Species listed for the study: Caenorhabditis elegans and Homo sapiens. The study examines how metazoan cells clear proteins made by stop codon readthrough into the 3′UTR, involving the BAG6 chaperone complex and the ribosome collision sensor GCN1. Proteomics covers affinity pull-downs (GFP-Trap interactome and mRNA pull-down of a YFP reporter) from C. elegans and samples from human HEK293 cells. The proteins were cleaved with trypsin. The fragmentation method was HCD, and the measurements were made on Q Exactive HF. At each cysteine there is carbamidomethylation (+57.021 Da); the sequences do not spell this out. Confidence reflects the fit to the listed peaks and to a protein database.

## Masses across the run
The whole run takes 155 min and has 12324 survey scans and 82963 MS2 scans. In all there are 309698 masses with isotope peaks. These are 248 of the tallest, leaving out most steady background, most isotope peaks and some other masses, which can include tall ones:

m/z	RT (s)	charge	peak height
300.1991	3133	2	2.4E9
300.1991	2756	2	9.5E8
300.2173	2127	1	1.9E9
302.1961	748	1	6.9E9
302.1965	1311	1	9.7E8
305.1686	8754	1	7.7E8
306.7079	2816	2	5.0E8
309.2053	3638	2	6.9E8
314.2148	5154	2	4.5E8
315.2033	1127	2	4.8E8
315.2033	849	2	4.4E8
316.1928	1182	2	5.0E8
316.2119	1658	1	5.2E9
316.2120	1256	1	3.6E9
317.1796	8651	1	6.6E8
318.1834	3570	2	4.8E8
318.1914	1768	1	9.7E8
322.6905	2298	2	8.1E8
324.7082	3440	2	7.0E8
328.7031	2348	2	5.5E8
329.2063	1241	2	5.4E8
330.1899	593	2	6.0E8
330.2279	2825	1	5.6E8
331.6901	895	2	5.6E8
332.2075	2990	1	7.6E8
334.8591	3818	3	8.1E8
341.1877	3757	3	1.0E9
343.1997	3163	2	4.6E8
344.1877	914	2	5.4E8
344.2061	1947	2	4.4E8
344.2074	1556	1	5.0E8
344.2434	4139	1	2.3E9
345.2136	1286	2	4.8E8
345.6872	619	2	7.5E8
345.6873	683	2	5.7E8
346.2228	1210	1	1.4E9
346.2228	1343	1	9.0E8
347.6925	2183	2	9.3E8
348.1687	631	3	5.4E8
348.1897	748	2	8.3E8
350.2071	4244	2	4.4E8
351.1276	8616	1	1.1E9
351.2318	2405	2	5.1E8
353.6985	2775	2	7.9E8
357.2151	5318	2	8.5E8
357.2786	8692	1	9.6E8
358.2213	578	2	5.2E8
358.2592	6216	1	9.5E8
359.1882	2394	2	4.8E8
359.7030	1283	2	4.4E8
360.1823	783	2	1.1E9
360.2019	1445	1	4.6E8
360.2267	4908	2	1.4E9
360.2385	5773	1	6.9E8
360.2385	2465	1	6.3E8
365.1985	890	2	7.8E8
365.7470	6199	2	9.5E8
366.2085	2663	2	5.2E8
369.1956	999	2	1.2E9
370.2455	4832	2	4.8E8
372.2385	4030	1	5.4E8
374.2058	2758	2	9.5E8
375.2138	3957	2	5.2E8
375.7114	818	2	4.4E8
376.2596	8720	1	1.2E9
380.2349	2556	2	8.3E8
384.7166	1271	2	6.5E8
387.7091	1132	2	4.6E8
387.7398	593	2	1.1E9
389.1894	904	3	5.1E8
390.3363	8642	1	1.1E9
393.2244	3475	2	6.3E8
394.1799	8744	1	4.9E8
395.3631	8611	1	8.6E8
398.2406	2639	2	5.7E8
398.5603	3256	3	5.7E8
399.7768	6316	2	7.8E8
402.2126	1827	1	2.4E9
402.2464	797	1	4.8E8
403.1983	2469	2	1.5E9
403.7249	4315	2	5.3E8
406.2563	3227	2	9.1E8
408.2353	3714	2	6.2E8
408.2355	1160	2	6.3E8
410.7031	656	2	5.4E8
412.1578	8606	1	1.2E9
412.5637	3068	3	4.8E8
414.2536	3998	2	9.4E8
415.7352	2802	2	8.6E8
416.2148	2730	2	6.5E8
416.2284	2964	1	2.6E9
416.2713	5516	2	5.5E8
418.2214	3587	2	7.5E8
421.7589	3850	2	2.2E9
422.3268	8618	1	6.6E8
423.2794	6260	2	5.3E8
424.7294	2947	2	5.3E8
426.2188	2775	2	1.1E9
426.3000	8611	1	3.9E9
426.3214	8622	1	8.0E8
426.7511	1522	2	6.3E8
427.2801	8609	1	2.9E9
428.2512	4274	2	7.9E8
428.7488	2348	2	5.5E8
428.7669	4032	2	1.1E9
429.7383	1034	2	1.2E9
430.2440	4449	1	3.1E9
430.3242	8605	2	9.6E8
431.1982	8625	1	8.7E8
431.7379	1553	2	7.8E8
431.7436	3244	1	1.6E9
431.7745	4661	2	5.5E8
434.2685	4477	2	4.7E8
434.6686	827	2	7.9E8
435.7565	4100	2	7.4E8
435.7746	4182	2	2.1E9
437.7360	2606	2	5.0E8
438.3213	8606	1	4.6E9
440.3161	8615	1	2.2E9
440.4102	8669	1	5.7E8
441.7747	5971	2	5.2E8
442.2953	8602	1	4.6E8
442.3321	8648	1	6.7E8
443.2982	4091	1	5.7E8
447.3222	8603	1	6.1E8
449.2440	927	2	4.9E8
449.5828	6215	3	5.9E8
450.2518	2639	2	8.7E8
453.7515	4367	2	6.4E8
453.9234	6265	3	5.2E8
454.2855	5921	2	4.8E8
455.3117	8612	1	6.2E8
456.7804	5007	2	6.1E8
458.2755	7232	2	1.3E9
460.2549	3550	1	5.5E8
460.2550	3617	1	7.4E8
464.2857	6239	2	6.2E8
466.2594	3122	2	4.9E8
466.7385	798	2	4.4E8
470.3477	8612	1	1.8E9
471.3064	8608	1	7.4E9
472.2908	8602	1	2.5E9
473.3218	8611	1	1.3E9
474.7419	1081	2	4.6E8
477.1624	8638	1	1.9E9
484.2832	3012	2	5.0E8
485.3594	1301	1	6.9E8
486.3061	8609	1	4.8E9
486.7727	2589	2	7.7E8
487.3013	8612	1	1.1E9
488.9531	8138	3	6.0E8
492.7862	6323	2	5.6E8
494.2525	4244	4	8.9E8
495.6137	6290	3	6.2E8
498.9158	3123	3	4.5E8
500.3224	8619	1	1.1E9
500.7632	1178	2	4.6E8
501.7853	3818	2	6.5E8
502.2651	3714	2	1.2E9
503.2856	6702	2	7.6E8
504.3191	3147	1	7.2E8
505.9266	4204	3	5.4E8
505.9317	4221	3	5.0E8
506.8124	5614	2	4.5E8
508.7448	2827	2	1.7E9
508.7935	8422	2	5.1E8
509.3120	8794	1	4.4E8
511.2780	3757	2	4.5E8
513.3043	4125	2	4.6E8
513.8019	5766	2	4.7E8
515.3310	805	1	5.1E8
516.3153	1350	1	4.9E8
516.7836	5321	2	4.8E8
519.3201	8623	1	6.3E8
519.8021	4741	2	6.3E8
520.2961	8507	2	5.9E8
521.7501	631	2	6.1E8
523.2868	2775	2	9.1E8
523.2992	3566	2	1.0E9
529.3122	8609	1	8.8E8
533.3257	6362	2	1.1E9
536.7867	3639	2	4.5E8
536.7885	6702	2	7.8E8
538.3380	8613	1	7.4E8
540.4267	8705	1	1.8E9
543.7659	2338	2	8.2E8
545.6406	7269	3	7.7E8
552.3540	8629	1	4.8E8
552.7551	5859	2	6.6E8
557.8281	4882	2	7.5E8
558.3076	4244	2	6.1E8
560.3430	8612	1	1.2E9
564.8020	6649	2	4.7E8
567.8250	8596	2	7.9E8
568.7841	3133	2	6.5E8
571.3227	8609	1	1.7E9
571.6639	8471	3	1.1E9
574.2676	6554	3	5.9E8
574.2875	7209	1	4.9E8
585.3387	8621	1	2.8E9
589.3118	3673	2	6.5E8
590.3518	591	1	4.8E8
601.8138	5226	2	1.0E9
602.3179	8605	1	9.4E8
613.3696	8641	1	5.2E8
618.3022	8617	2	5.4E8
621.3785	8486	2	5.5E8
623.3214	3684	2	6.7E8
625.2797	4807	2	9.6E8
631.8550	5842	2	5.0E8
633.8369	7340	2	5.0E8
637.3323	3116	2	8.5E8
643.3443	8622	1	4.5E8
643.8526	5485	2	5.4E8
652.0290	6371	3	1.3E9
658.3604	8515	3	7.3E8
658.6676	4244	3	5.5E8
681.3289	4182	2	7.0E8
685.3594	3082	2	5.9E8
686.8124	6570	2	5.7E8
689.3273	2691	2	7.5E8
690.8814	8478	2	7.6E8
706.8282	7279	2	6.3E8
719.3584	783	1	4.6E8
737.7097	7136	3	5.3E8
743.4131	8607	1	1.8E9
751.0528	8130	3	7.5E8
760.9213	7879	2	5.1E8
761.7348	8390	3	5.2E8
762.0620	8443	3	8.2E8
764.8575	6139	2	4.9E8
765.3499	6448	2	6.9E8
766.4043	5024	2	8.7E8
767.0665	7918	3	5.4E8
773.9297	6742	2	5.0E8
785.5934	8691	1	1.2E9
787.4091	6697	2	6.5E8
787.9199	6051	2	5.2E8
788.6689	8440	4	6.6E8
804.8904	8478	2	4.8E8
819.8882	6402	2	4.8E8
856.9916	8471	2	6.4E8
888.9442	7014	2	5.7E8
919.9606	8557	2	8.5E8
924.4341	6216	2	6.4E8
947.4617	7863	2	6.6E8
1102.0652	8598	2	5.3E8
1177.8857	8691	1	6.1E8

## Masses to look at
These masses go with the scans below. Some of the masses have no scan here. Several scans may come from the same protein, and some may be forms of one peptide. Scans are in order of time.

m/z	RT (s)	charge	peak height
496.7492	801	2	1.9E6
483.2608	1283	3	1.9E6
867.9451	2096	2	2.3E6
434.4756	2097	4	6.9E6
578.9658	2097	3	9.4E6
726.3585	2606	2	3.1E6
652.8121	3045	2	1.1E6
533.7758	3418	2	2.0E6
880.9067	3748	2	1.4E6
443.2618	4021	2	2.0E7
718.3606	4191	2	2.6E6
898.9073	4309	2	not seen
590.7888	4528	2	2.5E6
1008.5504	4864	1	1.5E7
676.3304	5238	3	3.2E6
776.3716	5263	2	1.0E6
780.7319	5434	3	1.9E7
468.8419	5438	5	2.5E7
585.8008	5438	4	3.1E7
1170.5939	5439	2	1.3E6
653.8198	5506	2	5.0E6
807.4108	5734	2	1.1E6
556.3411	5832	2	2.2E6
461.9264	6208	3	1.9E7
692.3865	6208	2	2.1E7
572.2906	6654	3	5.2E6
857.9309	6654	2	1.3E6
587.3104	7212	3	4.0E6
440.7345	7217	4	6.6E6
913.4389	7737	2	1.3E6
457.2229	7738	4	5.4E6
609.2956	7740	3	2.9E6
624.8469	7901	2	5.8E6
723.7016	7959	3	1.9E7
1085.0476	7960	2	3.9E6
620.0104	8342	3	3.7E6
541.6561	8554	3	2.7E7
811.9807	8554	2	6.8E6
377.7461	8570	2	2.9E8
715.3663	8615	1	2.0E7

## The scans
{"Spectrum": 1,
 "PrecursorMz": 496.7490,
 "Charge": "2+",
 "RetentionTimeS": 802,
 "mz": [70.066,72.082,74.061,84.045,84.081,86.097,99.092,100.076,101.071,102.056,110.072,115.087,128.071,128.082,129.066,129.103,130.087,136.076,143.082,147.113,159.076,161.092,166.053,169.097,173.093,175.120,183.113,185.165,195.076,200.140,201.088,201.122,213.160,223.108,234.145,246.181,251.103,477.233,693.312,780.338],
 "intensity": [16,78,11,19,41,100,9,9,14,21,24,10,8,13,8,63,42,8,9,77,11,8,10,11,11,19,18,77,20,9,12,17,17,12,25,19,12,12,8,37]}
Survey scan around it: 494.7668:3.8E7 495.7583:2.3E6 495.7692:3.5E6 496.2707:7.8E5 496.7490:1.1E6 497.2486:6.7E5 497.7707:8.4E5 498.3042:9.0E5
Peak annotations: [(147.11, "y1 +K"), (234.15, "y2 +S"), (477.23, "y4 +NE"), (693.31, "y6 +SE"), (780.34, "y7 +S"), (213.16, "b2 +VL"), (129.10, "y1-H2O"), (130.09, "y1-NH3"), (185.17, "a2"), (183.11, "int(LS-H2O)"), (201.12, "int(LS)"), (72.08, "imm. V"), (84.05, "imm. E-H2O"), (84.08, "imm. K-NH3"), (86.10, "imm. L/I"), (102.06, "imm. E")]
Peptide: VLSSENESK, fairly high
From: Autophagy-related protein 11 C-terminal domain-containing protein (epg-7, Q22342)

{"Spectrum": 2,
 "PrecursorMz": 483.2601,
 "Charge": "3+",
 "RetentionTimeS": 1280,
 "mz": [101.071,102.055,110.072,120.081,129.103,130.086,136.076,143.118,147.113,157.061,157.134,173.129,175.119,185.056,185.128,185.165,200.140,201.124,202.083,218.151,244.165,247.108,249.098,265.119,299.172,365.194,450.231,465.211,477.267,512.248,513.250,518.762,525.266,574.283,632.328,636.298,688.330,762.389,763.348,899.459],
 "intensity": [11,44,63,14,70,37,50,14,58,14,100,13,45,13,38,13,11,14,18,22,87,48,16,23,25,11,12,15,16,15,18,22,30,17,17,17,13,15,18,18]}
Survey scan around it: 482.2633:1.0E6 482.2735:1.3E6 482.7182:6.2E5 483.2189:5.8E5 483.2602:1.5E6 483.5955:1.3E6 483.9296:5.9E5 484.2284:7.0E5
Peak annotations: [(147.11, "y1 +K"), (218.15, "y2 +A"), (477.27, "y5 +TGT"), (899.46, "y9"), (450.23, "y9(2+)"), (518.76, "y10(2+) +H"), (632.33, "y12(2+) +VQ"), (185.13, "b2 +AL"), (129.10, "y1-H2O"), (130.09, "y1-NH3"), (200.14, "y2-H2O"), (201.12, "y2-NH3"), (574.28, "y11-NH3(2+)"), (157.13, "a2"), (365.19, "int(VQH)"), (101.07, "imm. Q"), (110.07, "imm. H")]
Peptide: ALVQHHDAVTGTAK, high
From: Alpha-mannosidase (aman-1, Q20829)

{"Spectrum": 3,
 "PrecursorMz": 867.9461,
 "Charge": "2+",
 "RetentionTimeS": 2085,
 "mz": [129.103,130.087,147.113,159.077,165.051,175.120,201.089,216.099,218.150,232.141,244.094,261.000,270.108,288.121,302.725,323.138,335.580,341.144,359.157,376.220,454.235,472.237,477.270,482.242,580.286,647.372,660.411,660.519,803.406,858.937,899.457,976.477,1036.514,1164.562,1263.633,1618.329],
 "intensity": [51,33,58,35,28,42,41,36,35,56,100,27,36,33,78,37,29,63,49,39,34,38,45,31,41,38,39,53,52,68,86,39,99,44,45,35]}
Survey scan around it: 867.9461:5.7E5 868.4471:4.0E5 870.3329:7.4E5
Against scan 2, this peptide measures about 287.12 Da heavier. Shared peaks include scan 2's y1, y2, y5 and y9. Shifted by that mass: scan 2's b2 to 472.24 (b5 here).
Peak annotations: [(147.11, "y1 +K"), (218.15, "y2 +A"), (376.22, "y4 +GT"), (477.27, "y5 +T"), (647.37, "y7 +AV"), (899.46, "y9 +HD"), (1036.51, "y10 +H"), (1164.56, "y11 +Q"), (1263.63, "y12 +V"), (803.41, "y16(2+)"), (201.09, "b2 +EA"), (288.12, "b3 +S"), (359.16, "b4 +A"), (472.24, "b5 +L"), (580.29, "b11(2+)"), (129.10, "y1-H2O"), (130.09, "y1-NH3"), (270.11, "b3-H2O"), (341.14, "b4-H2O"), (454.24, "b5-H2O"), (858.94, "precursor-H2O(2+)"), (159.08, "int(AS)")]
Peptide: EASALVQHHDAVTGTAK, high
From: Alpha-mannosidase (aman-1, Q20829)

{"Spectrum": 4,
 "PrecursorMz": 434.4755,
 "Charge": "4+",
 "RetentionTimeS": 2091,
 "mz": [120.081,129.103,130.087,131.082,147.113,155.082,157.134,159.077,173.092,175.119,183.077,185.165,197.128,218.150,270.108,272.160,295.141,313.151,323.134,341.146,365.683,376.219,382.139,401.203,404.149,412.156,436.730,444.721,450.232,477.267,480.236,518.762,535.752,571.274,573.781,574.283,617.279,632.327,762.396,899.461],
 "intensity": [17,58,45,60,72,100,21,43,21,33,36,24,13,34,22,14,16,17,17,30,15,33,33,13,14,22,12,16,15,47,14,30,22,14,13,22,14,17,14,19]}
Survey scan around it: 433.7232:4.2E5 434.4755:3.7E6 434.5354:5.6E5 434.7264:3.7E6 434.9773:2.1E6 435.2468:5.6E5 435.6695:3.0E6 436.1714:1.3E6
Same neutral mass as scan 3, in a different charge state and at about the same time. Recurring here: scan 3's y1, y2, y4, y5 and y9.
Peak annotations: [(147.11, "y1 +K"), (218.15, "y2 +A"), (376.22, "y4 +GT"), (477.27, "y5 +T"), (762.40, "y8 +DAV"), (899.46, "y9 +H"), (450.23, "y9(2+)"), (518.76, "y10(2+) +H"), (632.33, "y12(2+) +VQ"), (129.10, "y1-H2O"), (130.09, "y1-NH3"), (573.78, "y11-H2O(2+)"), (574.28, "y11-NH3(2+)"), (183.08, "b2-H2O"), (270.11, "b3-H2O"), (341.15, "b4-H2O"), (535.75, "b10-H2O(2+)"), (571.27, "b11-H2O(2+)"), (173.09, "a2"), (131.08, "int(AS-CO)"), (159.08, "int(AS)"), (272.16, "int(SAL)")]
Peptide: EASALVQHHDAVTGTAK, high
From: Alpha-mannosidase (aman-1, Q20829)

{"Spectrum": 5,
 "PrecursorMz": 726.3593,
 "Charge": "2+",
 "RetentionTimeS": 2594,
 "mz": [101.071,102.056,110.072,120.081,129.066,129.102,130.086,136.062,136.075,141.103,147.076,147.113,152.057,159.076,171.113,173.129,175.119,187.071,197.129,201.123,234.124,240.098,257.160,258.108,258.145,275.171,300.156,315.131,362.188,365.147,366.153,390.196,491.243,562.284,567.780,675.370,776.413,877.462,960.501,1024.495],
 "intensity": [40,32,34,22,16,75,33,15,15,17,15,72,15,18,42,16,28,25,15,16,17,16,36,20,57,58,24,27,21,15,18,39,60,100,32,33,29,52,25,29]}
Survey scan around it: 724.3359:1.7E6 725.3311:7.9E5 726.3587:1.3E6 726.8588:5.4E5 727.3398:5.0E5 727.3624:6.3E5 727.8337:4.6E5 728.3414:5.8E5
Peak annotations: [(147.11, "y1 +K"), (275.17, "y2 +Q"), (390.20, "y3 +D"), (491.24, "y4 +T"), (562.28, "y5 +A"), (675.37, "y6 +I"), (776.41, "y7 +T"), (877.46, "y8 +T"), (1024.50, "y9 +M(+15.99)"), (171.11, "b2 +IG"), (300.16, "b3 +E"), (129.10, "y1-H2O"), (130.09, "y1-NH3"), (257.16, "y2-H2O"), (258.15, "y2-NH3"), (960.50, "y9-CH4SO"), (567.78, "y10-H2O(2+)"), (159.08, "int(GE-CO)"), (187.07, "int(GE)"), (240.10, "int(EQ-H2O)"), (258.11, "int(EQ)"), (315.13, "int(GEQ)"), (101.07, "imm. Q"), (102.06, "imm. E")]
Peptide: IGEQM(+15.99)TTIATDQK, high
From: Proteasome subunit beta type-3 (pbs-3, Q23237)

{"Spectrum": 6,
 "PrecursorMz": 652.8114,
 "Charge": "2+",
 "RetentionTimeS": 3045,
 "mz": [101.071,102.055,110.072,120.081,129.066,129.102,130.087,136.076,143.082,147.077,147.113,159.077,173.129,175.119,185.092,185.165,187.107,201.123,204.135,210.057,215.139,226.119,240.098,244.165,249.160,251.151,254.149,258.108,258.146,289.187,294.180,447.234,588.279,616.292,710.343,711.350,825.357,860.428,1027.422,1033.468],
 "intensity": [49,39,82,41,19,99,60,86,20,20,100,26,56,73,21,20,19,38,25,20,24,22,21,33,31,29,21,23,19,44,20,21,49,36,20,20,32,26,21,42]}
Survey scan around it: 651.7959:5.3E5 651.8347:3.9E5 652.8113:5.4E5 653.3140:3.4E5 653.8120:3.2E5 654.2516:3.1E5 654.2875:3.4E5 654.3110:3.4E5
Peak annotations: [(147.11, "y1 +K"), (447.23, "y3 +HY"), (1033.47, "y8"), (159.08, "b2 +AS"), (129.10, "y1-H2O"), (130.09, "y1-NH3"), (254.15, "b3-H2O"), (244.17, "a3"), (101.07, "imm. Q"), (102.06, "imm. E"), (110.07, "imm. H"), (136.08, "imm. Y")]
Peptide: ASIDDVEQHYK, fairly high
From: Ubiquitin carboxyl-terminal hydrolase (usp-33, Q93875)

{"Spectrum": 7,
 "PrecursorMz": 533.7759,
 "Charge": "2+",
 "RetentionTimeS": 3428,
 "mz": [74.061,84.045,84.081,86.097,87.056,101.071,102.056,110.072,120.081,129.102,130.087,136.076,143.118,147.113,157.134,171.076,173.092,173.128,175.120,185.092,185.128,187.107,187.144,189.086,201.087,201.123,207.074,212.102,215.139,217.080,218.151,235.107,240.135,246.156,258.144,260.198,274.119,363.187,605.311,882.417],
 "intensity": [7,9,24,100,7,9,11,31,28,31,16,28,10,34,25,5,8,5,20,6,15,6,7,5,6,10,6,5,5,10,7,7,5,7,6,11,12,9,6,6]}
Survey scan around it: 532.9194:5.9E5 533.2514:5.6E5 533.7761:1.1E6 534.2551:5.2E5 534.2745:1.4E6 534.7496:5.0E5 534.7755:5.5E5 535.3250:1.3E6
Peak annotations: [(147.11, "y1 +K"), (363.19, "y3 +SE"), (605.31, "y5 +LE"), (882.42, "y7 +NY"), (185.13, "b2 +LA"), (129.10, "y1-H2O"), (130.09, "y1-NH3"), (258.14, "y2-H2O"), (157.13, "a2"), (189.09, "int(ES-CO)"), (217.08, "int(ES)"), (84.05, "imm. E-H2O"), (84.08, "imm. K-NH3"), (86.10, "imm. L/I"), (87.06, "imm. N"), (102.06, "imm. E"), (136.08, "imm. Y")]
Peptide: LANYLESEK, high
From: TBC1 domain family member 15 (tbc-14, A0A164D380)

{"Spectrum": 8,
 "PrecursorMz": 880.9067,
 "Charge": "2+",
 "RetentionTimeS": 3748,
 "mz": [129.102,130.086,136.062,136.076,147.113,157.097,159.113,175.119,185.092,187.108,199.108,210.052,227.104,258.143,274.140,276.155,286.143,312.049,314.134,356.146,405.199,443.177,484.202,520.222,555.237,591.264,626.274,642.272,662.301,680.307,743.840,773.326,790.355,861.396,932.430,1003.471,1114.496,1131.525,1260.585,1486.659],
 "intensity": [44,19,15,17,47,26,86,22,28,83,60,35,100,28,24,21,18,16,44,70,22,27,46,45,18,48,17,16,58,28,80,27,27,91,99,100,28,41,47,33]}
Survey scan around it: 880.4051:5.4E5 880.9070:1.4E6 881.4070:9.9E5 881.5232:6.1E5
Peak annotations: no ion series assigned
Peptide: unknown

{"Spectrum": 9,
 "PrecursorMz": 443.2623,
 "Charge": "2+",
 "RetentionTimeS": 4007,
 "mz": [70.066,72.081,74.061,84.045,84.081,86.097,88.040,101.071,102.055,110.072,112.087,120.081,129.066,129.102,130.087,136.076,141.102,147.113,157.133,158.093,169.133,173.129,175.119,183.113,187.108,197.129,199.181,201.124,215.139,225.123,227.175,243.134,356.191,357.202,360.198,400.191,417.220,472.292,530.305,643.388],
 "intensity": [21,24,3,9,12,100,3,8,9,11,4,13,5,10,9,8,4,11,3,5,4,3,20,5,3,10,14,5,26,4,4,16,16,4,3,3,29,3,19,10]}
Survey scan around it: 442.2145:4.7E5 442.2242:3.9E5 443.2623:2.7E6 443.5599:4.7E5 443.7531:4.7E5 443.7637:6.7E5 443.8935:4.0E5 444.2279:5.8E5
Peak annotations: [(175.12, "y1 +R"), (360.20, "y3 +AN"), (417.22, "y4 +G"), (530.31, "y5 +L"), (643.39, "y6 +L"), (243.13, "b2 +EL"), (158.09, "y1-NH3"), (400.19, "y4-NH3"), (225.12, "b2-H2O"), (102.06, "a1"), (215.14, "a2"), (101.07, "int(GA-CO)"), (129.07, "int(GA)"), (199.18, "int(LL-CO)"), (227.18, "int(LL)"), (356.19, "int(LGAN)"), (84.05, "imm. E-H2O"), (86.10, "imm. L/I"), (112.09, "imm. R-NH3")]
Peptide: ELLLGANR, high
From: Alpha-mannosidase (aman-1, Q20829)

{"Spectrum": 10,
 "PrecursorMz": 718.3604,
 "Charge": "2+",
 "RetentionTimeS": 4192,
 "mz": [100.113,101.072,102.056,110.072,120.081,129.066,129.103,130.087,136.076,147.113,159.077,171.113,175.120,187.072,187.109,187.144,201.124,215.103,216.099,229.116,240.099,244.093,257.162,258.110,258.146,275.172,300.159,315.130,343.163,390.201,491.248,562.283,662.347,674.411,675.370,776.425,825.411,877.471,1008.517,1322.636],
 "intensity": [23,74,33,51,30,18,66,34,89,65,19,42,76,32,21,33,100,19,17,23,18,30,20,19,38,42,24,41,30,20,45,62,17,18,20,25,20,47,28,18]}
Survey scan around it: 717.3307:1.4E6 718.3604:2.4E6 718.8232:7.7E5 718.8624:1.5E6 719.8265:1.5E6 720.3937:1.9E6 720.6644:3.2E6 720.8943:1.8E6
Relative to scan 5, the neutral mass is about 16.00 Da lighter. The peaks in common include that scan's y1, y2, y3, y4, y5, y6, y7 and y8. Moved by the same mass: that scan's y9 to 1008.52.
Peak annotations: [(147.11, "y1 +K"), (275.17, "y2 +Q"), (390.20, "y3 +D"), (491.25, "y4 +T"), (562.28, "y5 +A"), (675.37, "y6 +I"), (776.43, "y7 +T"), (877.47, "y8 +T"), (1008.52, "y9 +M"), (1322.64, "y12 +GEQ"), (171.11, "b2 +IG"), (300.16, "b3 +E"), (129.10, "y1-H2O"), (130.09, "y1-NH3"), (257.16, "y2-H2O"), (258.15, "y2-NH3"), (315.13, "int(GEQ)"), (101.07, "imm. Q"), (102.06, "imm. E")]
Peptide: IGEQMTTIATDQK, high
From: Proteasome subunit beta type-3 (pbs-3, Q23237)

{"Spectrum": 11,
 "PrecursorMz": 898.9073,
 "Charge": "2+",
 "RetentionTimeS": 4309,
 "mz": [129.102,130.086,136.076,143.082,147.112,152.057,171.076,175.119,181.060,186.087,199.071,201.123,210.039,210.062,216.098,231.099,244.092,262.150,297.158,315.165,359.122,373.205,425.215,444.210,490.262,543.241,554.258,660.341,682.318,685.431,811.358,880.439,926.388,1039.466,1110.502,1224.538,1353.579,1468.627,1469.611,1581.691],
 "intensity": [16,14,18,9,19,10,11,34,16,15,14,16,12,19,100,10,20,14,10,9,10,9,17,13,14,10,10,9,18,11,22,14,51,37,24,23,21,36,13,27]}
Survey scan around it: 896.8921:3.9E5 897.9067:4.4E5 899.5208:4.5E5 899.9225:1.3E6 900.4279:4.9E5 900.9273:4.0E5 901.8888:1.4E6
Peak annotations: [(175.12, "y1 +R"), (425.22, "y3 +SY"), (554.26, "y4 +E"), (682.32, "y5 +Q"), (811.36, "y6 +E"), (926.39, "y7 +D"), (1039.47, "y8 +I"), (1110.50, "y9 +A"), (1224.54, "y10 +N"), (1468.63, "y12 +DE"), (1581.69, "y13 +L"), (216.10, "b2 +SQ"), (444.21, "b4 +LD"), (199.07, "b2-NH3"), (186.09, "int(NA)"), (244.09, "int(EN)"), (359.12, "int(DEN)"), (136.08, "imm. Y")]
Peptide: SQLDENAIDEQESYR, high
From: Condensin complex subunit dpy-26 (dpy-26, G5EGE9)

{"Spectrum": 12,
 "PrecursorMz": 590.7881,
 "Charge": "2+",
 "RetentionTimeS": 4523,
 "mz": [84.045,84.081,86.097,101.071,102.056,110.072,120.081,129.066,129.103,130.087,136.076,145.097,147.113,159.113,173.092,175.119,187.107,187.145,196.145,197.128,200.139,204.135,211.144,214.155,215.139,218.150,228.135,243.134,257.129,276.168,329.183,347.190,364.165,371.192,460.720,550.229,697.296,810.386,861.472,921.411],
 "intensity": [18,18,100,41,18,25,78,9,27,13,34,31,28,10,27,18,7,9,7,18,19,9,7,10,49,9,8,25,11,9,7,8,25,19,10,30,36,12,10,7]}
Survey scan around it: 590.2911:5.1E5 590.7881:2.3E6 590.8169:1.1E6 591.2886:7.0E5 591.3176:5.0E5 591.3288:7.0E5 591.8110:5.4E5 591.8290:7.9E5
Peak annotations: [(147.11, "y1 +K"), (204.14, "y2 +G"), (364.17, "y3 +C"), (550.23, "y5 +GE"), (697.30, "y6 +F"), (810.39, "y7 +I"), (243.13, "b2 +LE"), (371.19, "b3 +Q"), (129.10, "y1-H2O"), (130.09, "y1-NH3"), (187.11, "y2-NH3"), (921.41, "y8-NH3"), (460.72, "y8-H2O(2+)"), (215.14, "a2"), (84.05, "imm. E-H2O"), (84.08, "imm. K-NH3"), (86.10, "imm. L/I"), (101.07, "imm. Q"), (102.06, "imm. E"), (120.08, "imm. F")]
Peptide: LEQIFGECGK, high
From: Alpha-mannosidase (aman-1, Q20829)

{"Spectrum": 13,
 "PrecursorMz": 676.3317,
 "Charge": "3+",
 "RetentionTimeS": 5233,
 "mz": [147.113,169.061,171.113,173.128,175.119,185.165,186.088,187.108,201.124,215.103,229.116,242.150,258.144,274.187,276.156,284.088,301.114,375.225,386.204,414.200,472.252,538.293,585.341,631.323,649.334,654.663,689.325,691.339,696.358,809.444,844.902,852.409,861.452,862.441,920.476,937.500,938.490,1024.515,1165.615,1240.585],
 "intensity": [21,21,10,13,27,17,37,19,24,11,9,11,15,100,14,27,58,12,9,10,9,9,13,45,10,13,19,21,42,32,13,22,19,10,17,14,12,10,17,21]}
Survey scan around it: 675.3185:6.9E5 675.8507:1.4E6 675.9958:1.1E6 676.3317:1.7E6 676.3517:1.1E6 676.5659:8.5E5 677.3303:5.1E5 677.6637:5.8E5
Peak annotations: [(175.12, "y1 +R"), (274.19, "y2 +V"), (649.33, "y5 +IM(+15.99)D"), (691.34, "b5"), (861.45, "b7 +IG"), (1024.52, "b8 +Y"), (1240.59, "b10 +SE"), (689.33, "b11(2+) +H"), (472.25, "y4-CH4SO"), (631.32, "y5-H2O"), (844.90, "y14-H2O(2+)"), (654.66, "precursor-CH4SO(3+)")]
Peptide: RYLEEIGYSEHIM(+15.99)DVR as its M+1 isotope, fairly high
From: Striatin N-terminal domain-containing protein (cash-1, A0A486WY88)

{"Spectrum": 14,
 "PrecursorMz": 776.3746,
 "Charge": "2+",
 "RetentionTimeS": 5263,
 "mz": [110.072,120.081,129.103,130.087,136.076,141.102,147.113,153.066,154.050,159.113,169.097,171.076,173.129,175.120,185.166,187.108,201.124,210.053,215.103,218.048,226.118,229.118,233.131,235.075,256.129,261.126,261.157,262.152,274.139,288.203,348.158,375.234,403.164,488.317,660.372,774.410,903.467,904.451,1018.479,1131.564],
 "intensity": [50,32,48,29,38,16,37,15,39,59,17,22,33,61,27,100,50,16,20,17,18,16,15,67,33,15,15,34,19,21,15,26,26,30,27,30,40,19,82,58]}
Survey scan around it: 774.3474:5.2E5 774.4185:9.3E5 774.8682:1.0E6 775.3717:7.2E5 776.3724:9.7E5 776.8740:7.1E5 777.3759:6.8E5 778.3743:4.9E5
Peak annotations: [(175.12, "y1 +R"), (262.15, "y2 +S"), (375.23, "y3 +L"), (488.32, "y4 +I"), (660.37, "y6 +GD"), (774.41, "y7 +N"), (1018.48, "y9 +DE"), (1131.56, "y10 +L"), (187.11, "b2 +SV"), (274.14, "b3 +S"), (169.10, "b2-H2O"), (256.13, "b3-H2O"), (403.16, "b4-H2O"), (159.11, "a2"), (173.13, "int(LS-CO)"), (201.12, "int(LS)"), (229.12, "int(LD)"), (233.13, "int(M(+15.99)L-CO)"), (235.08, "int(SM(+15.99))"), (261.13, "int(M(+15.99)L)"), (348.16, "int(SM(+15.99)L)")]
Peptide: SVSM(+15.99)LDENGDILSR, high
From: TBC1 domain family member 15 (tbc-14, A0A164D380)

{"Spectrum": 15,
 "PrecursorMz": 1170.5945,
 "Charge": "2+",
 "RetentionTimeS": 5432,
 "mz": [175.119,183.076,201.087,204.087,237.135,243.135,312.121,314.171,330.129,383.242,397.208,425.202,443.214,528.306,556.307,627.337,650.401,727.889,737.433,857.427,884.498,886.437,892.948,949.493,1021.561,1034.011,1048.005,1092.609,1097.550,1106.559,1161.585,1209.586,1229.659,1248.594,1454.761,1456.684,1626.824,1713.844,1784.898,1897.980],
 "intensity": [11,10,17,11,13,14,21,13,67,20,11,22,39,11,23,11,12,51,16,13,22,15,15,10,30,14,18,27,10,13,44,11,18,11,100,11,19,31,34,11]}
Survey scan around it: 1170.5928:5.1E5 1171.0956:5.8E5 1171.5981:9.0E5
Peak annotations: [(383.24, "y3 +HVK"), (650.40, "y6 +GPL"), (737.43, "y7 +S"), (884.50, "y8 +F"), (1021.56, "y9 +H"), (1092.61, "y10 +A"), (1229.66, "y11 +H"), (1454.76, "y13 +PQ"), (727.89, "y13(2+)"), (1626.82, "y15 +GD"), (1713.84, "y16 +S"), (857.43, "y16(2+)"), (1784.90, "y17 +A"), (892.95, "y17(2+)"), (1897.98, "y18 +L"), (949.49, "y18(2+)"), (201.09, "b2 +EA"), (330.13, "b3 +E"), (443.21, "b4 +L"), (556.31, "b5 +L"), (627.34, "b6 +A"), (1248.59, "b12"), (1456.68, "b14 +AH"), (1048.01, "b20(2+)"), (1097.55, "b21(2+) +V"), (183.08, "b2-H2O"), (312.12, "b3-H2O"), (425.20, "b4-H2O"), (528.31, "a5"), (1161.59, "precursor-H2O(2+)"), (237.14, "int(HV)"), (243.14, "int(EL)"), (314.17, "int(AEL)")]
Peptide: EAELLASGDPQHAHFSGPLHVK, high
From: K Homology domain-containing protein (CELE_E02D9.1, Q8MXD9)

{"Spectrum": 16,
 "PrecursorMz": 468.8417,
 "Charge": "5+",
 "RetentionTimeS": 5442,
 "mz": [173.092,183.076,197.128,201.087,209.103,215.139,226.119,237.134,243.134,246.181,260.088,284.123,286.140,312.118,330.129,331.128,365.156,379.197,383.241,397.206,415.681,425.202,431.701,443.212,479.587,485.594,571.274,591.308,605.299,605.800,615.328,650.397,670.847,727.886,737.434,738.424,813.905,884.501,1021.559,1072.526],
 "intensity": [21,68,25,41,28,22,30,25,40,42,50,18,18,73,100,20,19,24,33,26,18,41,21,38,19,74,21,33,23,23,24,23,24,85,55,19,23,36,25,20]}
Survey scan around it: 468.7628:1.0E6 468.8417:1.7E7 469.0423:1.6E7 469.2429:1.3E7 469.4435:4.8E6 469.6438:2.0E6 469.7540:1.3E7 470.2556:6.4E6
Same neutral mass as scan 15, in a different charge state and at about the same time. The peaks in common include scan 15's b3, b4, y3, y6, y7, y8, y9 and y13(2+).
Peak annotations: [(246.18, "y2 +VK"), (383.24, "y3 +H"), (650.40, "y6 +GPL"), (737.43, "y7 +S"), (884.50, "y8 +F"), (1021.56, "y9 +H"), (615.33, "y11(2+) +HA"), (727.89, "y13(2+) +PQ"), (485.59, "y13(3+)"), (813.91, "y15(2+) +GD"), (201.09, "b2 +EA"), (330.13, "b3 +E"), (443.21, "b4 +L"), (670.85, "y12-NH3(2+)"), (183.08, "b2-H2O"), (312.12, "b3-H2O"), (425.20, "b4-H2O"), (173.09, "a2"), (209.10, "int(HA)"), (215.14, "int(EL-CO)"), (226.12, "int(PQ)"), (237.13, "int(HV)"), (243.13, "int(EL)"), (260.09, "int(SGD)"), (571.27, "int(PQHAH)")]
Peptide: EAELLASGDPQHAHFSGPLHVK, high
From: K Homology domain-containing protein (CELE_E02D9.1, Q8MXD9)

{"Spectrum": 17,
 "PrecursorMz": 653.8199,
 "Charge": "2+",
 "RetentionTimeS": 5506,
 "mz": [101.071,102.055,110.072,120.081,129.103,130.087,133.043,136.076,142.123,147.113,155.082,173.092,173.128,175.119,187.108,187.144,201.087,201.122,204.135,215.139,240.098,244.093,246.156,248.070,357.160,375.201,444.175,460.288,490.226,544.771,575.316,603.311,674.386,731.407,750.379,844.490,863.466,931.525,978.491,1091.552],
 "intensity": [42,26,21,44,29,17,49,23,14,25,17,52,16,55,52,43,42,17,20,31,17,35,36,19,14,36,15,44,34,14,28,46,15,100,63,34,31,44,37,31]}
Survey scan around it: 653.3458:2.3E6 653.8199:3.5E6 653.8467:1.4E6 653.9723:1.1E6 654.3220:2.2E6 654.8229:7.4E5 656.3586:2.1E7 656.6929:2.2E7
Peak annotations: [(175.12, "y1 +R"), (246.16, "y2 +A"), (375.20, "y3 +E"), (490.23, "y4 +D"), (603.31, "y5 +I"), (750.38, "y6 +F"), (863.47, "y7 +L"), (978.49, "y8 +D"), (201.09, "b2 +AE"), (444.18, "b4 +QD"), (544.77, "y9-H2O(2+)"), (173.09, "a2"), (101.07, "imm. Q"), (102.06, "imm. E"), (120.08, "imm. F")]
Peptide: AEQDLFIDEAR, high
From: Condensin complex subunit dpy-26 (dpy-26, G5EGE9)
Apparently also in the isolation window: LTCSLGVDTAIR, charge 2, m/z 653.34; its peaks: b2 215.14, y4 460.29, y5 575.32, y6 674.39, y7 731.41, y8 844.49, y9 931.53, y10 1091.55

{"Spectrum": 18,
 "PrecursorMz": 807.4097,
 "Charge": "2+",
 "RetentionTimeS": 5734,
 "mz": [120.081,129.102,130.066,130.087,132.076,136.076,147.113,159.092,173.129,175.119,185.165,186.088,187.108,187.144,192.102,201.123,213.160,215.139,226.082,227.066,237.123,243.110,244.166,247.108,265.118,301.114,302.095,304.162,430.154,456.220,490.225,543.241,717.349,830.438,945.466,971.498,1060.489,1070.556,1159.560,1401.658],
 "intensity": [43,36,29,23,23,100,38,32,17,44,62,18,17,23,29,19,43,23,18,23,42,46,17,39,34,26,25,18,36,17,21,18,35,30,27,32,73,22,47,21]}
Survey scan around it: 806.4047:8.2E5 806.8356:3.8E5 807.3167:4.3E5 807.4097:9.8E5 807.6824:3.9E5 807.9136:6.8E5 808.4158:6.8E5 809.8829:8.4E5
Peak annotations: [(175.12, "y1 +R"), (304.16, "y2 +E"), (490.23, "y4 +GE"), (717.35, "y6 +NL"), (830.44, "y7 +I"), (945.47, "y8 +D"), (1060.49, "y9 +D"), (1159.56, "y10 +V"), (1401.66, "y12 +NQ"), (213.16, "b2 +LV"), (185.17, "a2")]
Peptide: LVNQVDDINLGEER, high
From: Tyrosine-protein phosphatase cdc-14 (cdc-14, P81299)

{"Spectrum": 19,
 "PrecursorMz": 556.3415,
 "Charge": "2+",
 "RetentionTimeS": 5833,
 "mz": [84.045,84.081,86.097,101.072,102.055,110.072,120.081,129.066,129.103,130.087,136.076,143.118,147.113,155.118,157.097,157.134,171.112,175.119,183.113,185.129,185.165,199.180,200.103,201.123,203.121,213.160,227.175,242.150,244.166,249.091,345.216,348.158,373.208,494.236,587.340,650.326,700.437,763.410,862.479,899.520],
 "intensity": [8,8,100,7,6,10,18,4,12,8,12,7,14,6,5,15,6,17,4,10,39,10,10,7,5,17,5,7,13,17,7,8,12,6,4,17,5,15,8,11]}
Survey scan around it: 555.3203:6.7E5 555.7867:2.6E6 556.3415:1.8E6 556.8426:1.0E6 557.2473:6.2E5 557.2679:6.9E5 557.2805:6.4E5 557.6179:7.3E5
Peak annotations: [(147.11, "y1 +K"), (244.17, "y2 +P"), (345.22, "y3 +T"), (587.34, "y5 +LE"), (899.52, "y8 +AQI"), (213.16, "b2 +LV"), (129.10, "y1-H2O"), (130.09, "y1-NH3"), (185.17, "a2"), (143.12, "int(VA-CO)"), (171.11, "int(VA)"), (199.18, "int(IL-CO)"), (200.10, "int(AQ)"), (227.18, "int(IL)"), (242.15, "int(QI)"), (84.05, "imm. E-H2O"), (84.08, "imm. K-NH3"), (86.10, "imm. L/I"), (101.07, "imm. Q"), (102.06, "imm. E")]
Peptide: LVAQILETPK, high
From: Autophagy-related protein 11 C-terminal domain-containing protein (epg-7, Q22342)

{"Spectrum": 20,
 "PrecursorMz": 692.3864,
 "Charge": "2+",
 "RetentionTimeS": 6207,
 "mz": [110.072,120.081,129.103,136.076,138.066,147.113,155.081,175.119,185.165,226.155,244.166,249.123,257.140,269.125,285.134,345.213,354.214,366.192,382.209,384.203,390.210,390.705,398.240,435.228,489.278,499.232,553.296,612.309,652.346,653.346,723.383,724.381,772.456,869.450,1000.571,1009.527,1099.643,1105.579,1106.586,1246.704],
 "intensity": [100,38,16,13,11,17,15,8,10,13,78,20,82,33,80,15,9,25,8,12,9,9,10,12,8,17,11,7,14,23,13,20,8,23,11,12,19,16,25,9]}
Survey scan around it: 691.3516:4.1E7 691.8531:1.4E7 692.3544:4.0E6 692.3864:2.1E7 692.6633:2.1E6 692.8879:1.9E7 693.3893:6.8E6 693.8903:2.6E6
Peak annotations: [(147.11, "y1 +K"), (244.17, "y2 +P"), (345.21, "y3 +T"), (772.46, "y8"), (1000.57, "y10 +DI"), (1099.64, "y11 +V"), (1246.70, "y12 +F"), (285.13, "b2 +HF"), (384.20, "b3 +V"), (499.23, "b4 +D"), (612.31, "b5 +I"), (869.45, "b8 +SVA"), (435.23, "b8(2+)"), (129.10, "y1-H2O"), (226.16, "y2-H2O"), (398.24, "y4-H2O"), (366.19, "b3-H2O"), (390.71, "b7-H2O(2+)"), (257.14, "a2"), (110.07, "imm. H"), (120.08, "imm. F")]
Peptide: HFVDISVAVATPK, high
From: Dihydrolipoyllysine-residue succinyltransferase component of 2-oxoglutarate dehydrogenase complex, mitochondrial (dlst-1, O45148)
Apparently also in the isolation window: FEPGNLAYVTGGR, charge 2, m/z 690.85; its peaks: y1 175.12, y4 390.21, y5 489.28, y6 652.35, y7 723.38

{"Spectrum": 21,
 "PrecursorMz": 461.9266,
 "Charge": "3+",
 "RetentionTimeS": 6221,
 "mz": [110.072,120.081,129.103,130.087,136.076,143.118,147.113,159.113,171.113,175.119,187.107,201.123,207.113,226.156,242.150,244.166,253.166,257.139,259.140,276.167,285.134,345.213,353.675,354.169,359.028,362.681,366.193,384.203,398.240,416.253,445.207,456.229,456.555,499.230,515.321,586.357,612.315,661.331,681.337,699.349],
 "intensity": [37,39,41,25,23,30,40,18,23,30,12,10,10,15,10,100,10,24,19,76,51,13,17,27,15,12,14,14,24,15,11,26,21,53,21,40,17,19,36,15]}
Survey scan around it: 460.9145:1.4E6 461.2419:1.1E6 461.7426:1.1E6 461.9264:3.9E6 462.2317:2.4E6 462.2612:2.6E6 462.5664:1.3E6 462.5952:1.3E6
The same neutral mass as scan 20, in a different charge state and at about the same time. Recurring here: that scan's b2, b3, b4, b5, y1, y2 and y3.
Peak annotations: [(147.11, "y1 +K"), (244.17, "y2 +P"), (345.21, "y3 +T"), (416.25, "y4 +A"), (515.32, "y5 +V"), (586.36, "y6 +A"), (285.13, "b2 +HF"), (384.20, "b3 +V"), (499.23, "b4 +D"), (612.32, "b5 +I"), (699.35, "b6 +S"), (129.10, "y1-H2O"), (130.09, "y1-NH3"), (226.16, "y2-H2O"), (398.24, "y4-H2O"), (366.19, "b3-H2O"), (681.34, "b6-H2O"), (257.14, "a2"), (143.12, "int(VA-CO)"), (159.11, "int(SV-CO)"), (171.11, "int(VA)"), (187.11, "int(SV)"), (201.12, "int(IS)"), (242.15, "int(AVA)"), (110.07, "imm. H"), (120.08, "imm. F")]
Peptide: HFVDISVAVATPK, high
From: Dihydrolipoyllysine-residue succinyltransferase component of 2-oxoglutarate dehydrogenase complex, mitochondrial (dlst-1, O45148)

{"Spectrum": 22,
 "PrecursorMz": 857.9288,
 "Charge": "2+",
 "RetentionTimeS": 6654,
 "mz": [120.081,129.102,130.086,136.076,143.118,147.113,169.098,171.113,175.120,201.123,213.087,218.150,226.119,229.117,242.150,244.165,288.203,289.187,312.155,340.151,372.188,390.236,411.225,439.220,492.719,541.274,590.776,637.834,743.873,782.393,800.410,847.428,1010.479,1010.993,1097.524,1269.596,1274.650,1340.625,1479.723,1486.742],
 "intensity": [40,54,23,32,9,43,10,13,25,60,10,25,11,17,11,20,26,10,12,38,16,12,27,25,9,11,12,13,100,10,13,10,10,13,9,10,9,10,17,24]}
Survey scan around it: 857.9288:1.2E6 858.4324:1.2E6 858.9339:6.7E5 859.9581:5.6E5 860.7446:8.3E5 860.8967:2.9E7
Peak annotations: [(147.11, "y1 +K"), (218.15, "y2 +A"), (289.19, "y3 +A"), (390.24, "y4 +T"), (1274.65, "y11"), (637.83, "y11(2+)"), (1486.74, "y13 +PD"), (743.87, "y13(2+)"), (800.41, "y14(2+) +I"), (229.12, "b2 +DI"), (129.10, "y1-H2O"), (130.09, "y1-NH3"), (201.12, "a2"), (213.09, "int(PD)")]
Peptide: DIPDDEIEREITAAK, high
From: Condensin complex subunit dpy-26 (dpy-26, G5EGE9)

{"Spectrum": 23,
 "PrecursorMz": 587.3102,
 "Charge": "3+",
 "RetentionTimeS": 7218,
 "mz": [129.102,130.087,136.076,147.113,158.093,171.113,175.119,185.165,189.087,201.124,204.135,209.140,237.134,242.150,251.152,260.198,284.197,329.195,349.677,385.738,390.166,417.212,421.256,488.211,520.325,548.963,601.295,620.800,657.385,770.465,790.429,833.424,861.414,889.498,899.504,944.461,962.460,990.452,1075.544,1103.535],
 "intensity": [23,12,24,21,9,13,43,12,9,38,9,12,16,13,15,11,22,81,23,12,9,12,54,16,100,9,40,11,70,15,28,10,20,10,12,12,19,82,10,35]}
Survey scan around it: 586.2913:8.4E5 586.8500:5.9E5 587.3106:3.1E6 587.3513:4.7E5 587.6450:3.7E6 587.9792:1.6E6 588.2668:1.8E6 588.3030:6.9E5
Peak annotations: [(175.12, "y1 +R"), (421.26, "y3 +FV"), (520.33, "y4 +V"), (657.39, "y5 +H"), (329.20, "y5(2+)"), (770.47, "y6 +I"), (385.74, "y6(2+)"), (899.50, "y7 +E"), (548.96, "y13(3+)"), (488.21, "b4"), (601.30, "b5 +L"), (349.68, "b6(2+) +P"), (861.41, "b7 +Y"), (990.45, "b8 +E"), (1103.54, "b9 +I"), (620.80, "b10(2+) +H"), (158.09, "y1-NH3"), (189.09, "a2"), (962.46, "a8"), (1075.54, "a9"), (209.14, "int(HV-CO)"), (237.13, "int(HV)"), (251.15, "int(IH)"), (390.17, "int(PYE)"), (136.08, "imm. Y")]
Peptide: DTDRLPYEIHVFVR, high
From: Alpha-mannosidase (aman-1, Q20829)

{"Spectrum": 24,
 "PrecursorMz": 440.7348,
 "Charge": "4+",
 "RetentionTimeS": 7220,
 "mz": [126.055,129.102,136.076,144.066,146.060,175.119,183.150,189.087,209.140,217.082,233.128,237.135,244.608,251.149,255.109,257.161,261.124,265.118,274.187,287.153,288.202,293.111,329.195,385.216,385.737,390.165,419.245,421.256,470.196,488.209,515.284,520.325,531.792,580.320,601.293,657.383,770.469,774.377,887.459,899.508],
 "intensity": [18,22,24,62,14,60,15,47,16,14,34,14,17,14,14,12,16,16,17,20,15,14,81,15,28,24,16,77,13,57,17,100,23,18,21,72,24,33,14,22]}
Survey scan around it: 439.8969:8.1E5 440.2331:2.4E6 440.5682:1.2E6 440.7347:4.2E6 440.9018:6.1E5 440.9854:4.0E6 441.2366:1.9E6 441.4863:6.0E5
The same neutral mass as scan 23, at another charge and at about the same time. The peaks in common include that scan's y1, y3, y4, y5, y5(2+), y6, y6(2+) and y7.
Peak annotations: [(175.12, "y1 +R"), (274.19, "y2 +V"), (421.26, "y3 +F"), (520.33, "y4 +V"), (657.38, "y5 +H"), (329.20, "y5(2+)"), (770.47, "y6 +I"), (385.74, "y6(2+)"), (899.51, "y7 +E"), (531.79, "y8(2+) +Y"), (580.32, "y9(2+) +P"), (515.28, "y12(3+) +DRL"), (217.08, "b2 +DT"), (488.21, "b4 +DR"), (244.61, "b4(2+)"), (601.29, "b5 +L"), (257.16, "y2-NH3"), (470.20, "b4-H2O"), (189.09, "a2"), (209.14, "int(HV-CO)"), (233.13, "int(PY-CO)"), (237.14, "int(HV)"), (251.15, "int(IH)"), (261.12, "int(PY)"), (265.12, "int(YE-CO)"), (293.11, "int(YE)"), (385.22, "int(DRL)"), (390.17, "int(PYE)"), (136.08, "imm. Y")]
Peptide: DTDRLPYEIHVFVR, high
From: Alpha-mannosidase (aman-1, Q20829)

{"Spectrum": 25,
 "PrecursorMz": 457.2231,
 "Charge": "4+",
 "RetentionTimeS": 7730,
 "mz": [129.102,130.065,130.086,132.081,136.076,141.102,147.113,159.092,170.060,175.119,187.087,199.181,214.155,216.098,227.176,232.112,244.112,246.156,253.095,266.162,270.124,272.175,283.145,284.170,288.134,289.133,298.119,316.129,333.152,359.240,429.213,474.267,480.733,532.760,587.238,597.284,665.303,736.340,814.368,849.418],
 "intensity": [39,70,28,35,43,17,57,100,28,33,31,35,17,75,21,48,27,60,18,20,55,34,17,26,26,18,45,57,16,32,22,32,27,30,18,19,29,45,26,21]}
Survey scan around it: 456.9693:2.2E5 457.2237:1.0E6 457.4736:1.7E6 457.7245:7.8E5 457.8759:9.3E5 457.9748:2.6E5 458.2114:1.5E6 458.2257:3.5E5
Peak annotations: [(147.11, "y1 +K"), (284.17, "y2 +H"), (665.30, "y5 +HDE"), (333.15, "y5(2+)"), (736.34, "y6 +A"), (849.42, "y7 +I"), (532.76, "y9(2+) +SQ"), (316.13, "b2 +EW"), (429.21, "b3 +I"), (129.10, "y1-H2O"), (130.09, "y1-NH3"), (266.16, "y2-H2O"), (480.73, "y8-NH3(2+)"), (298.12, "b2-H2O"), (597.28, "b4-H2O"), (288.13, "a2"), (159.09, "imm. W")]
Peptide: EWIWFSQIAHDEHK, high
From: NADH dehydrogenase [ubiquinone] 1 beta subcomplex subunit 11, mitochondrial (ndub-11, O44509)

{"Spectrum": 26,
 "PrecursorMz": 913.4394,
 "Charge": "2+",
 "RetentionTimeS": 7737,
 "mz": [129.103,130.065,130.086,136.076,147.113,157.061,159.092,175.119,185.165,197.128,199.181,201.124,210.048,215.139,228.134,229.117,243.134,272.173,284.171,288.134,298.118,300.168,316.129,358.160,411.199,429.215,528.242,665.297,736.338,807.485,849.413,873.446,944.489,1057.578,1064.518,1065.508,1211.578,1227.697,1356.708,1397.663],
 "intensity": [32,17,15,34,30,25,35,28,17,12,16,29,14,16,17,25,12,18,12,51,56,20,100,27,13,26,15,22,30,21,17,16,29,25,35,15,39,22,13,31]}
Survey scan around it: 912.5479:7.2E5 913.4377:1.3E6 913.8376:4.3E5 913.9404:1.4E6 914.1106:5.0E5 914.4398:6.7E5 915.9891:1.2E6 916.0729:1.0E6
Same neutral mass as scan 25, at another charge and at about the same time. Shared peaks include scan 25's b2, b3, y1, y2, y5, y6 and y7.
Peak annotations: [(147.11, "y1 +K"), (284.17, "y2 +H"), (528.24, "y4 +DE"), (665.30, "y5 +H"), (736.34, "y6 +A"), (849.41, "y7 +I"), (1064.52, "y9 +SQ"), (1211.58, "y10 +F"), (1397.66, "y11 +W"), (316.13, "b2 +EW"), (429.22, "b3 +I"), (129.10, "y1-H2O"), (130.09, "y1-NH3"), (298.12, "b2-H2O"), (411.20, "b3-H2O"), (288.13, "a2"), (159.09, "imm. W")]
Peptide: EWIWFSQIAHDEHK, high
From: NADH dehydrogenase [ubiquinone] 1 beta subcomplex subunit 11, mitochondrial (ndub-11, O44509)

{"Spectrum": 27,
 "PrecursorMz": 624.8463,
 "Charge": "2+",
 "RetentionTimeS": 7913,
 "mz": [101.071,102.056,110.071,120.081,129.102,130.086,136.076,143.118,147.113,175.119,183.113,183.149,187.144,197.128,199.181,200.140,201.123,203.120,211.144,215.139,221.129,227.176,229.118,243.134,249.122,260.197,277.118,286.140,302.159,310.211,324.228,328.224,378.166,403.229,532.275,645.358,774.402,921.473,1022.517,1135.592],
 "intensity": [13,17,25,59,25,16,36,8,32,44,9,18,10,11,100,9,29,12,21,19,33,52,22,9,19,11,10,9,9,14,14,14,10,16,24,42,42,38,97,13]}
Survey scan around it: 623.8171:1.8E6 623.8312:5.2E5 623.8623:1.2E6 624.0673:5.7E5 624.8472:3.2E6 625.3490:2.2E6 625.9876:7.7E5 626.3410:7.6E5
Peak annotations: [(175.12, "y1 +R"), (403.23, "y3 +VE"), (532.28, "y4 +E"), (645.36, "y5 +I"), (774.40, "y6 +E"), (921.47, "y7 +F"), (1022.52, "y8 +T"), (1135.59, "y9 +L"), (227.18, "b2 +IL"), (328.22, "b3 +T"), (310.21, "b3-H2O"), (199.18, "a2"), (187.14, "int(LT-CO)"), (197.13, "int(LT-H2O)"), (201.12, "int(EV-CO)"), (215.14, "int(LT)"), (221.13, "int(TF-CO)"), (229.12, "int(EV)"), (243.13, "int(EI)"), (249.12, "int(TF)"), (277.12, "int(FE)"), (378.17, "int(TFE)"), (102.06, "imm. E"), (120.08, "imm. F")]
Peptide: ILTFEIEVER, high
From: Alpha-mannosidase (aman-1, Q20829)

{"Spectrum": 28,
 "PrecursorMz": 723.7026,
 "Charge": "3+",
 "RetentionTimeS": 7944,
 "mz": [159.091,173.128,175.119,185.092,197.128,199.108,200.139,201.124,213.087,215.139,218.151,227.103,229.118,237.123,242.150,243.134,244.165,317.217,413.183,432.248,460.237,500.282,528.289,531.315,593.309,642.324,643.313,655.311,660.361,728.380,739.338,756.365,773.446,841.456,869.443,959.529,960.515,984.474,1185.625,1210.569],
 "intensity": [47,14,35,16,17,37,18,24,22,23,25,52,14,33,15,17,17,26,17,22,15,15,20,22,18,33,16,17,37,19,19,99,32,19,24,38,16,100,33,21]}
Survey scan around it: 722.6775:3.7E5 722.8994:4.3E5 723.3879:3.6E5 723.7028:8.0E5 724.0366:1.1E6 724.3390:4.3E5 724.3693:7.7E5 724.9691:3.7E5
Peak annotations: [(218.15, "y2 +AK"), (317.22, "y3 +V"), (432.25, "y4 +D"), (531.32, "y5 +V"), (660.36, "y6 +E"), (773.45, "y7 +L"), (959.53, "y8 +W"), (1185.63, "y10 +PE"), (593.31, "y10(2+)"), (642.32, "b5"), (756.37, "b6 +N"), (869.44, "b7 +I"), (984.47, "b8 +D"), (1210.57, "b10 +PE"), (200.14, "y2-H2O"), (201.12, "y2-NH3"), (739.34, "b6-NH3"), (841.46, "a7"), (185.09, "int(DP-CO)"), (199.11, "int(PE-CO)"), (213.09, "int(DP)"), (215.14, "int(LE-CO)"), (227.10, "int(PE)"), (229.12, "int(ID)"), (243.13, "int(LE)"), (413.18, "int(PEW)"), (655.31, "int(PEWLE)"), (159.09, "imm. W")]
Peptide: ERLENNIDPEWLEVDVAK, high
From: K Homology domain-containing protein (CELE_E02D9.1, Q8MXD9)

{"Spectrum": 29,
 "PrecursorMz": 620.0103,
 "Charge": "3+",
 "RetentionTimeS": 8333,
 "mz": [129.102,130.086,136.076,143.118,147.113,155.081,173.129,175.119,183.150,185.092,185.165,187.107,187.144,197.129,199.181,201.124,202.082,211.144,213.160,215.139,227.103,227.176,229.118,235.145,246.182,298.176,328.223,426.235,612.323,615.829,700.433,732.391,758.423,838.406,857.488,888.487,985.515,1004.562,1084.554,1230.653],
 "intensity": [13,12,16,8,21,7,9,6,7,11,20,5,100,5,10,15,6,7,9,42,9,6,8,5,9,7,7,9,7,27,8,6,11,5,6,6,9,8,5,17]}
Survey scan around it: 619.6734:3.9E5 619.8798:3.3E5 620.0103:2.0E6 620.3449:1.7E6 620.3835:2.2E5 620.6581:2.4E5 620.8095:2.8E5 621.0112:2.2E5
Peak annotations: [(147.11, "y1 +K"), (246.18, "y2 +V"), (197.13, "y3(2+) +F"), (758.42, "y6 +HEV"), (857.49, "y7 +V"), (1004.56, "y8 +F"), (1230.65, "y10 +PE"), (615.83, "y10(2+)"), (215.14, "b2 +TL"), (328.22, "b3 +I"), (129.10, "y1-H2O"), (130.09, "y1-NH3"), (187.14, "a2"), (185.17, "int(IV-CO)"), (187.11, "int(VS)"), (199.18, "int(LI-CO)"), (201.12, "int(EV-CO)"), (202.08, "int(SN)"), (213.16, "int(IV)"), (227.10, "int(PE)"), (227.18, "int(LI)"), (229.12, "int(EV)")]
Peptide: TLIVSNPEFVHEVFVK, high
From: Putative cytochrome P450 CYP13A5 (cyp-13A5, Q27514)

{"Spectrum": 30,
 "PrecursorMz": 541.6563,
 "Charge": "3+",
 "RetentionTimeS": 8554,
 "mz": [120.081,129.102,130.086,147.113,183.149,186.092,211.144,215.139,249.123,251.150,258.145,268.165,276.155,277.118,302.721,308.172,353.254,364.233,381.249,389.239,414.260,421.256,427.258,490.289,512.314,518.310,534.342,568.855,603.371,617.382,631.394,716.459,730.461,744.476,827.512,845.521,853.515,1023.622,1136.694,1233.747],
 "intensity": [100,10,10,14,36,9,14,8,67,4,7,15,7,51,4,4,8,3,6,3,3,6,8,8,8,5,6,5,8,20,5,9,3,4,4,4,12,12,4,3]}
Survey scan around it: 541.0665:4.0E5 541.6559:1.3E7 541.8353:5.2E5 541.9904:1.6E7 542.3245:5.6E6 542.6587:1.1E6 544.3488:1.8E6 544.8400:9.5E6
Peak annotations: [(147.11, "y1 +K"), (276.16, "y2 +E"), (389.24, "y3 +L"), (490.29, "y4 +T"), (603.37, "y5 +L"), (716.46, "y6 +L"), (853.52, "y7 +H"), (427.26, "y7(2+)"), (1023.62, "y9 +GI"), (512.31, "y9(2+)"), (1136.69, "y10 +I"), (568.86, "y10(2+)"), (1233.75, "y11 +P"), (617.38, "y11(2+)"), (277.12, "b2 +FE"), (129.10, "y1-H2O"), (130.09, "y1-NH3"), (258.15, "y2-H2O"), (249.12, "a2"), (183.15, "int(LP-CO)"), (211.14, "int(LP)"), (215.14, "int(LT)"), (251.15, "int(IH)"), (268.17, "int(PIG)"), (308.17, "int(GIH)"), (364.23, "int(IHL)"), (381.25, "int(LPIG)"), (421.26, "int(IGIH)"), (518.31, "int(PIGIH)"), (631.39, "int(PIGIHL)"), (120.08, "imm. F")]
Peptide: FELPIGIHLLTLEK, high
From: Alpha-mannosidase (aman-1, Q20829)

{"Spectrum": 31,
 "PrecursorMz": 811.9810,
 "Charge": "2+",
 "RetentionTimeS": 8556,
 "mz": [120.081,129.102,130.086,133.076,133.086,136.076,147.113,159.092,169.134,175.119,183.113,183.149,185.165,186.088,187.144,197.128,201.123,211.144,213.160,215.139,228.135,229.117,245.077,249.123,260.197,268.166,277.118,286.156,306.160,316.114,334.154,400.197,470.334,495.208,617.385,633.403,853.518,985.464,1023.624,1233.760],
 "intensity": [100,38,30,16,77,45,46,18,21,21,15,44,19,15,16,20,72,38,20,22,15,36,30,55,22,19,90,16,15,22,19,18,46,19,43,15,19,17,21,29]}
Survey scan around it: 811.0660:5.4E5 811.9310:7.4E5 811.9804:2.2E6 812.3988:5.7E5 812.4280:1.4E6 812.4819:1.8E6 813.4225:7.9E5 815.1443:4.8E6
The same neutral mass as scan 30, in a different charge state and at about the same time. Shared peaks include that scan's b2, y1, y7, y9, y11 and y11(2+).
Peak annotations: [(147.11, "y1 +K"), (853.52, "y7"), (1023.62, "y9 +GI"), (1233.76, "y11 +PI"), (617.39, "y11(2+)"), (277.12, "b2 +FE"), (129.10, "y1-H2O"), (130.09, "y1-NH3"), (249.12, "a2"), (268.17, "int(PIG)"), (120.08, "imm. F")]
Peptide: FELPIGIHLLTLEK, fairly high
From: Alpha-mannosidase (aman-1, Q20829)

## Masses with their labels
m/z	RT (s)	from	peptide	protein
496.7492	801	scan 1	VLSSENESK	epg-7
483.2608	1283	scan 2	ALVQHHDAVTGTAK	aman-1
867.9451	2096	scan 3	EASALVQHHDAVTGTAK	aman-1
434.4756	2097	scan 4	EASALVQHHDAVTGTAK	aman-1
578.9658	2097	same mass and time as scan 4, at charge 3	EASALVQHHDAVTGTAK	aman-1
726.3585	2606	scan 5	IGEQM(+15.99)TTIATDQK	pbs-3
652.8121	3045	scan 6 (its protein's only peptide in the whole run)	ASIDDVEQHYK	usp-33 (rests on one peptide)
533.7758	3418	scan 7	LANYLESEK	tbc-14
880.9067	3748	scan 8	unknown	-
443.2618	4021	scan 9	ELLLGANR	aman-1
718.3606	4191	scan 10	IGEQMTTIATDQK	pbs-3
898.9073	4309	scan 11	SQLDENAIDEQESYR	dpy-26
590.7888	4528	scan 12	LEQIFGECGK	aman-1
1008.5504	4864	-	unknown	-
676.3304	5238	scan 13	RYLEEIGYSEHIM(+15.99)DVR as its M+1 isotope	cash-1
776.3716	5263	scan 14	SVSM(+15.99)LDENGDILSR	tbc-14
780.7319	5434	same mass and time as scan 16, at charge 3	EAELLASGDPQHAHFSGPLHVK	K Homology domain-containing protein (Q8MXD9)
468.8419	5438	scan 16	EAELLASGDPQHAHFSGPLHVK	K Homology domain-containing protein (Q8MXD9)
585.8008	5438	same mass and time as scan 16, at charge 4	EAELLASGDPQHAHFSGPLHVK	K Homology domain-containing protein (Q8MXD9)
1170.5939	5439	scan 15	EAELLASGDPQHAHFSGPLHVK	K Homology domain-containing protein (Q8MXD9)
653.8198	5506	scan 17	AEQDLFIDEAR	dpy-26
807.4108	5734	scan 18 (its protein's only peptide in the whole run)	LVNQVDDINLGEER	cdc-14 (rests on one peptide)
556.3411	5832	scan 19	LVAQILETPK	epg-7
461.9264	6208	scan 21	HFVDISVAVATPK	dlst-1
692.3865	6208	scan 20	HFVDISVAVATPK	dlst-1
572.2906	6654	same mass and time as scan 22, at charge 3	DIPDDEIEREITAAK	dpy-26
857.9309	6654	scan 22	DIPDDEIEREITAAK	dpy-26
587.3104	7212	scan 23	DTDRLPYEIHVFVR	aman-1
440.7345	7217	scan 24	DTDRLPYEIHVFVR	aman-1
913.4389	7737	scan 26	EWIWFSQIAHDEHK	ndub-11
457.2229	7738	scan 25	EWIWFSQIAHDEHK	ndub-11
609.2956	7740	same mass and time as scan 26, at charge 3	EWIWFSQIAHDEHK	ndub-11
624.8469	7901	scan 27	ILTFEIEVER	aman-1
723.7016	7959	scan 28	ERLENNIDPEWLEVDVAK	K Homology domain-containing protein (Q8MXD9)
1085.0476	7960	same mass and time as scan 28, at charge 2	ERLENNIDPEWLEVDVAK	K Homology domain-containing protein (Q8MXD9)
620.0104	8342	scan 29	TLIVSNPEFVHEVFVK	cyp-13A5
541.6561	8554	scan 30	FELPIGIHLLTLEK	aman-1
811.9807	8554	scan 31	FELPIGIHLLTLEK	aman-1
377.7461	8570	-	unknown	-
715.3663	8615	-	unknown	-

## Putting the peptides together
- Scans 1 and 19: 2 peptides of Autophagy-related protein 11 C-terminal domain-containing protein (epg-7, Q22342). These scans cover residues 315-324 and 925-933 of its 1338 residues.
- Scans 2, 3, 4, 9, 12, 23, 24, 27, 30 and 31: 7 peptides of Alpha-mannosidase (aman-1, Q20829). These scans cover residues 152-161, 404-420, 528-541, 860-873, 914-921 and 941-950 of its 955 residues.
- Scans 7 and 14: 2 peptides of TBC1 domain family member 15 (tbc-14, A0A164D380). These scans cover residues 195-208 and 490-498 of its 630 residues.
- Scans 11, 17 and 22: 3 peptides of Condensin complex subunit dpy-26 (dpy-26, G5EGE9). These scans cover residues 554-568, 796-810 and 871-881 of its 1263 residues.
- Scans 15, 16 and 28: 2 peptides of K Homology domain-containing protein (CELE_E02D9.1, Q8MXD9). These scans cover residues 108-125 and 182-203 of its 315 residues.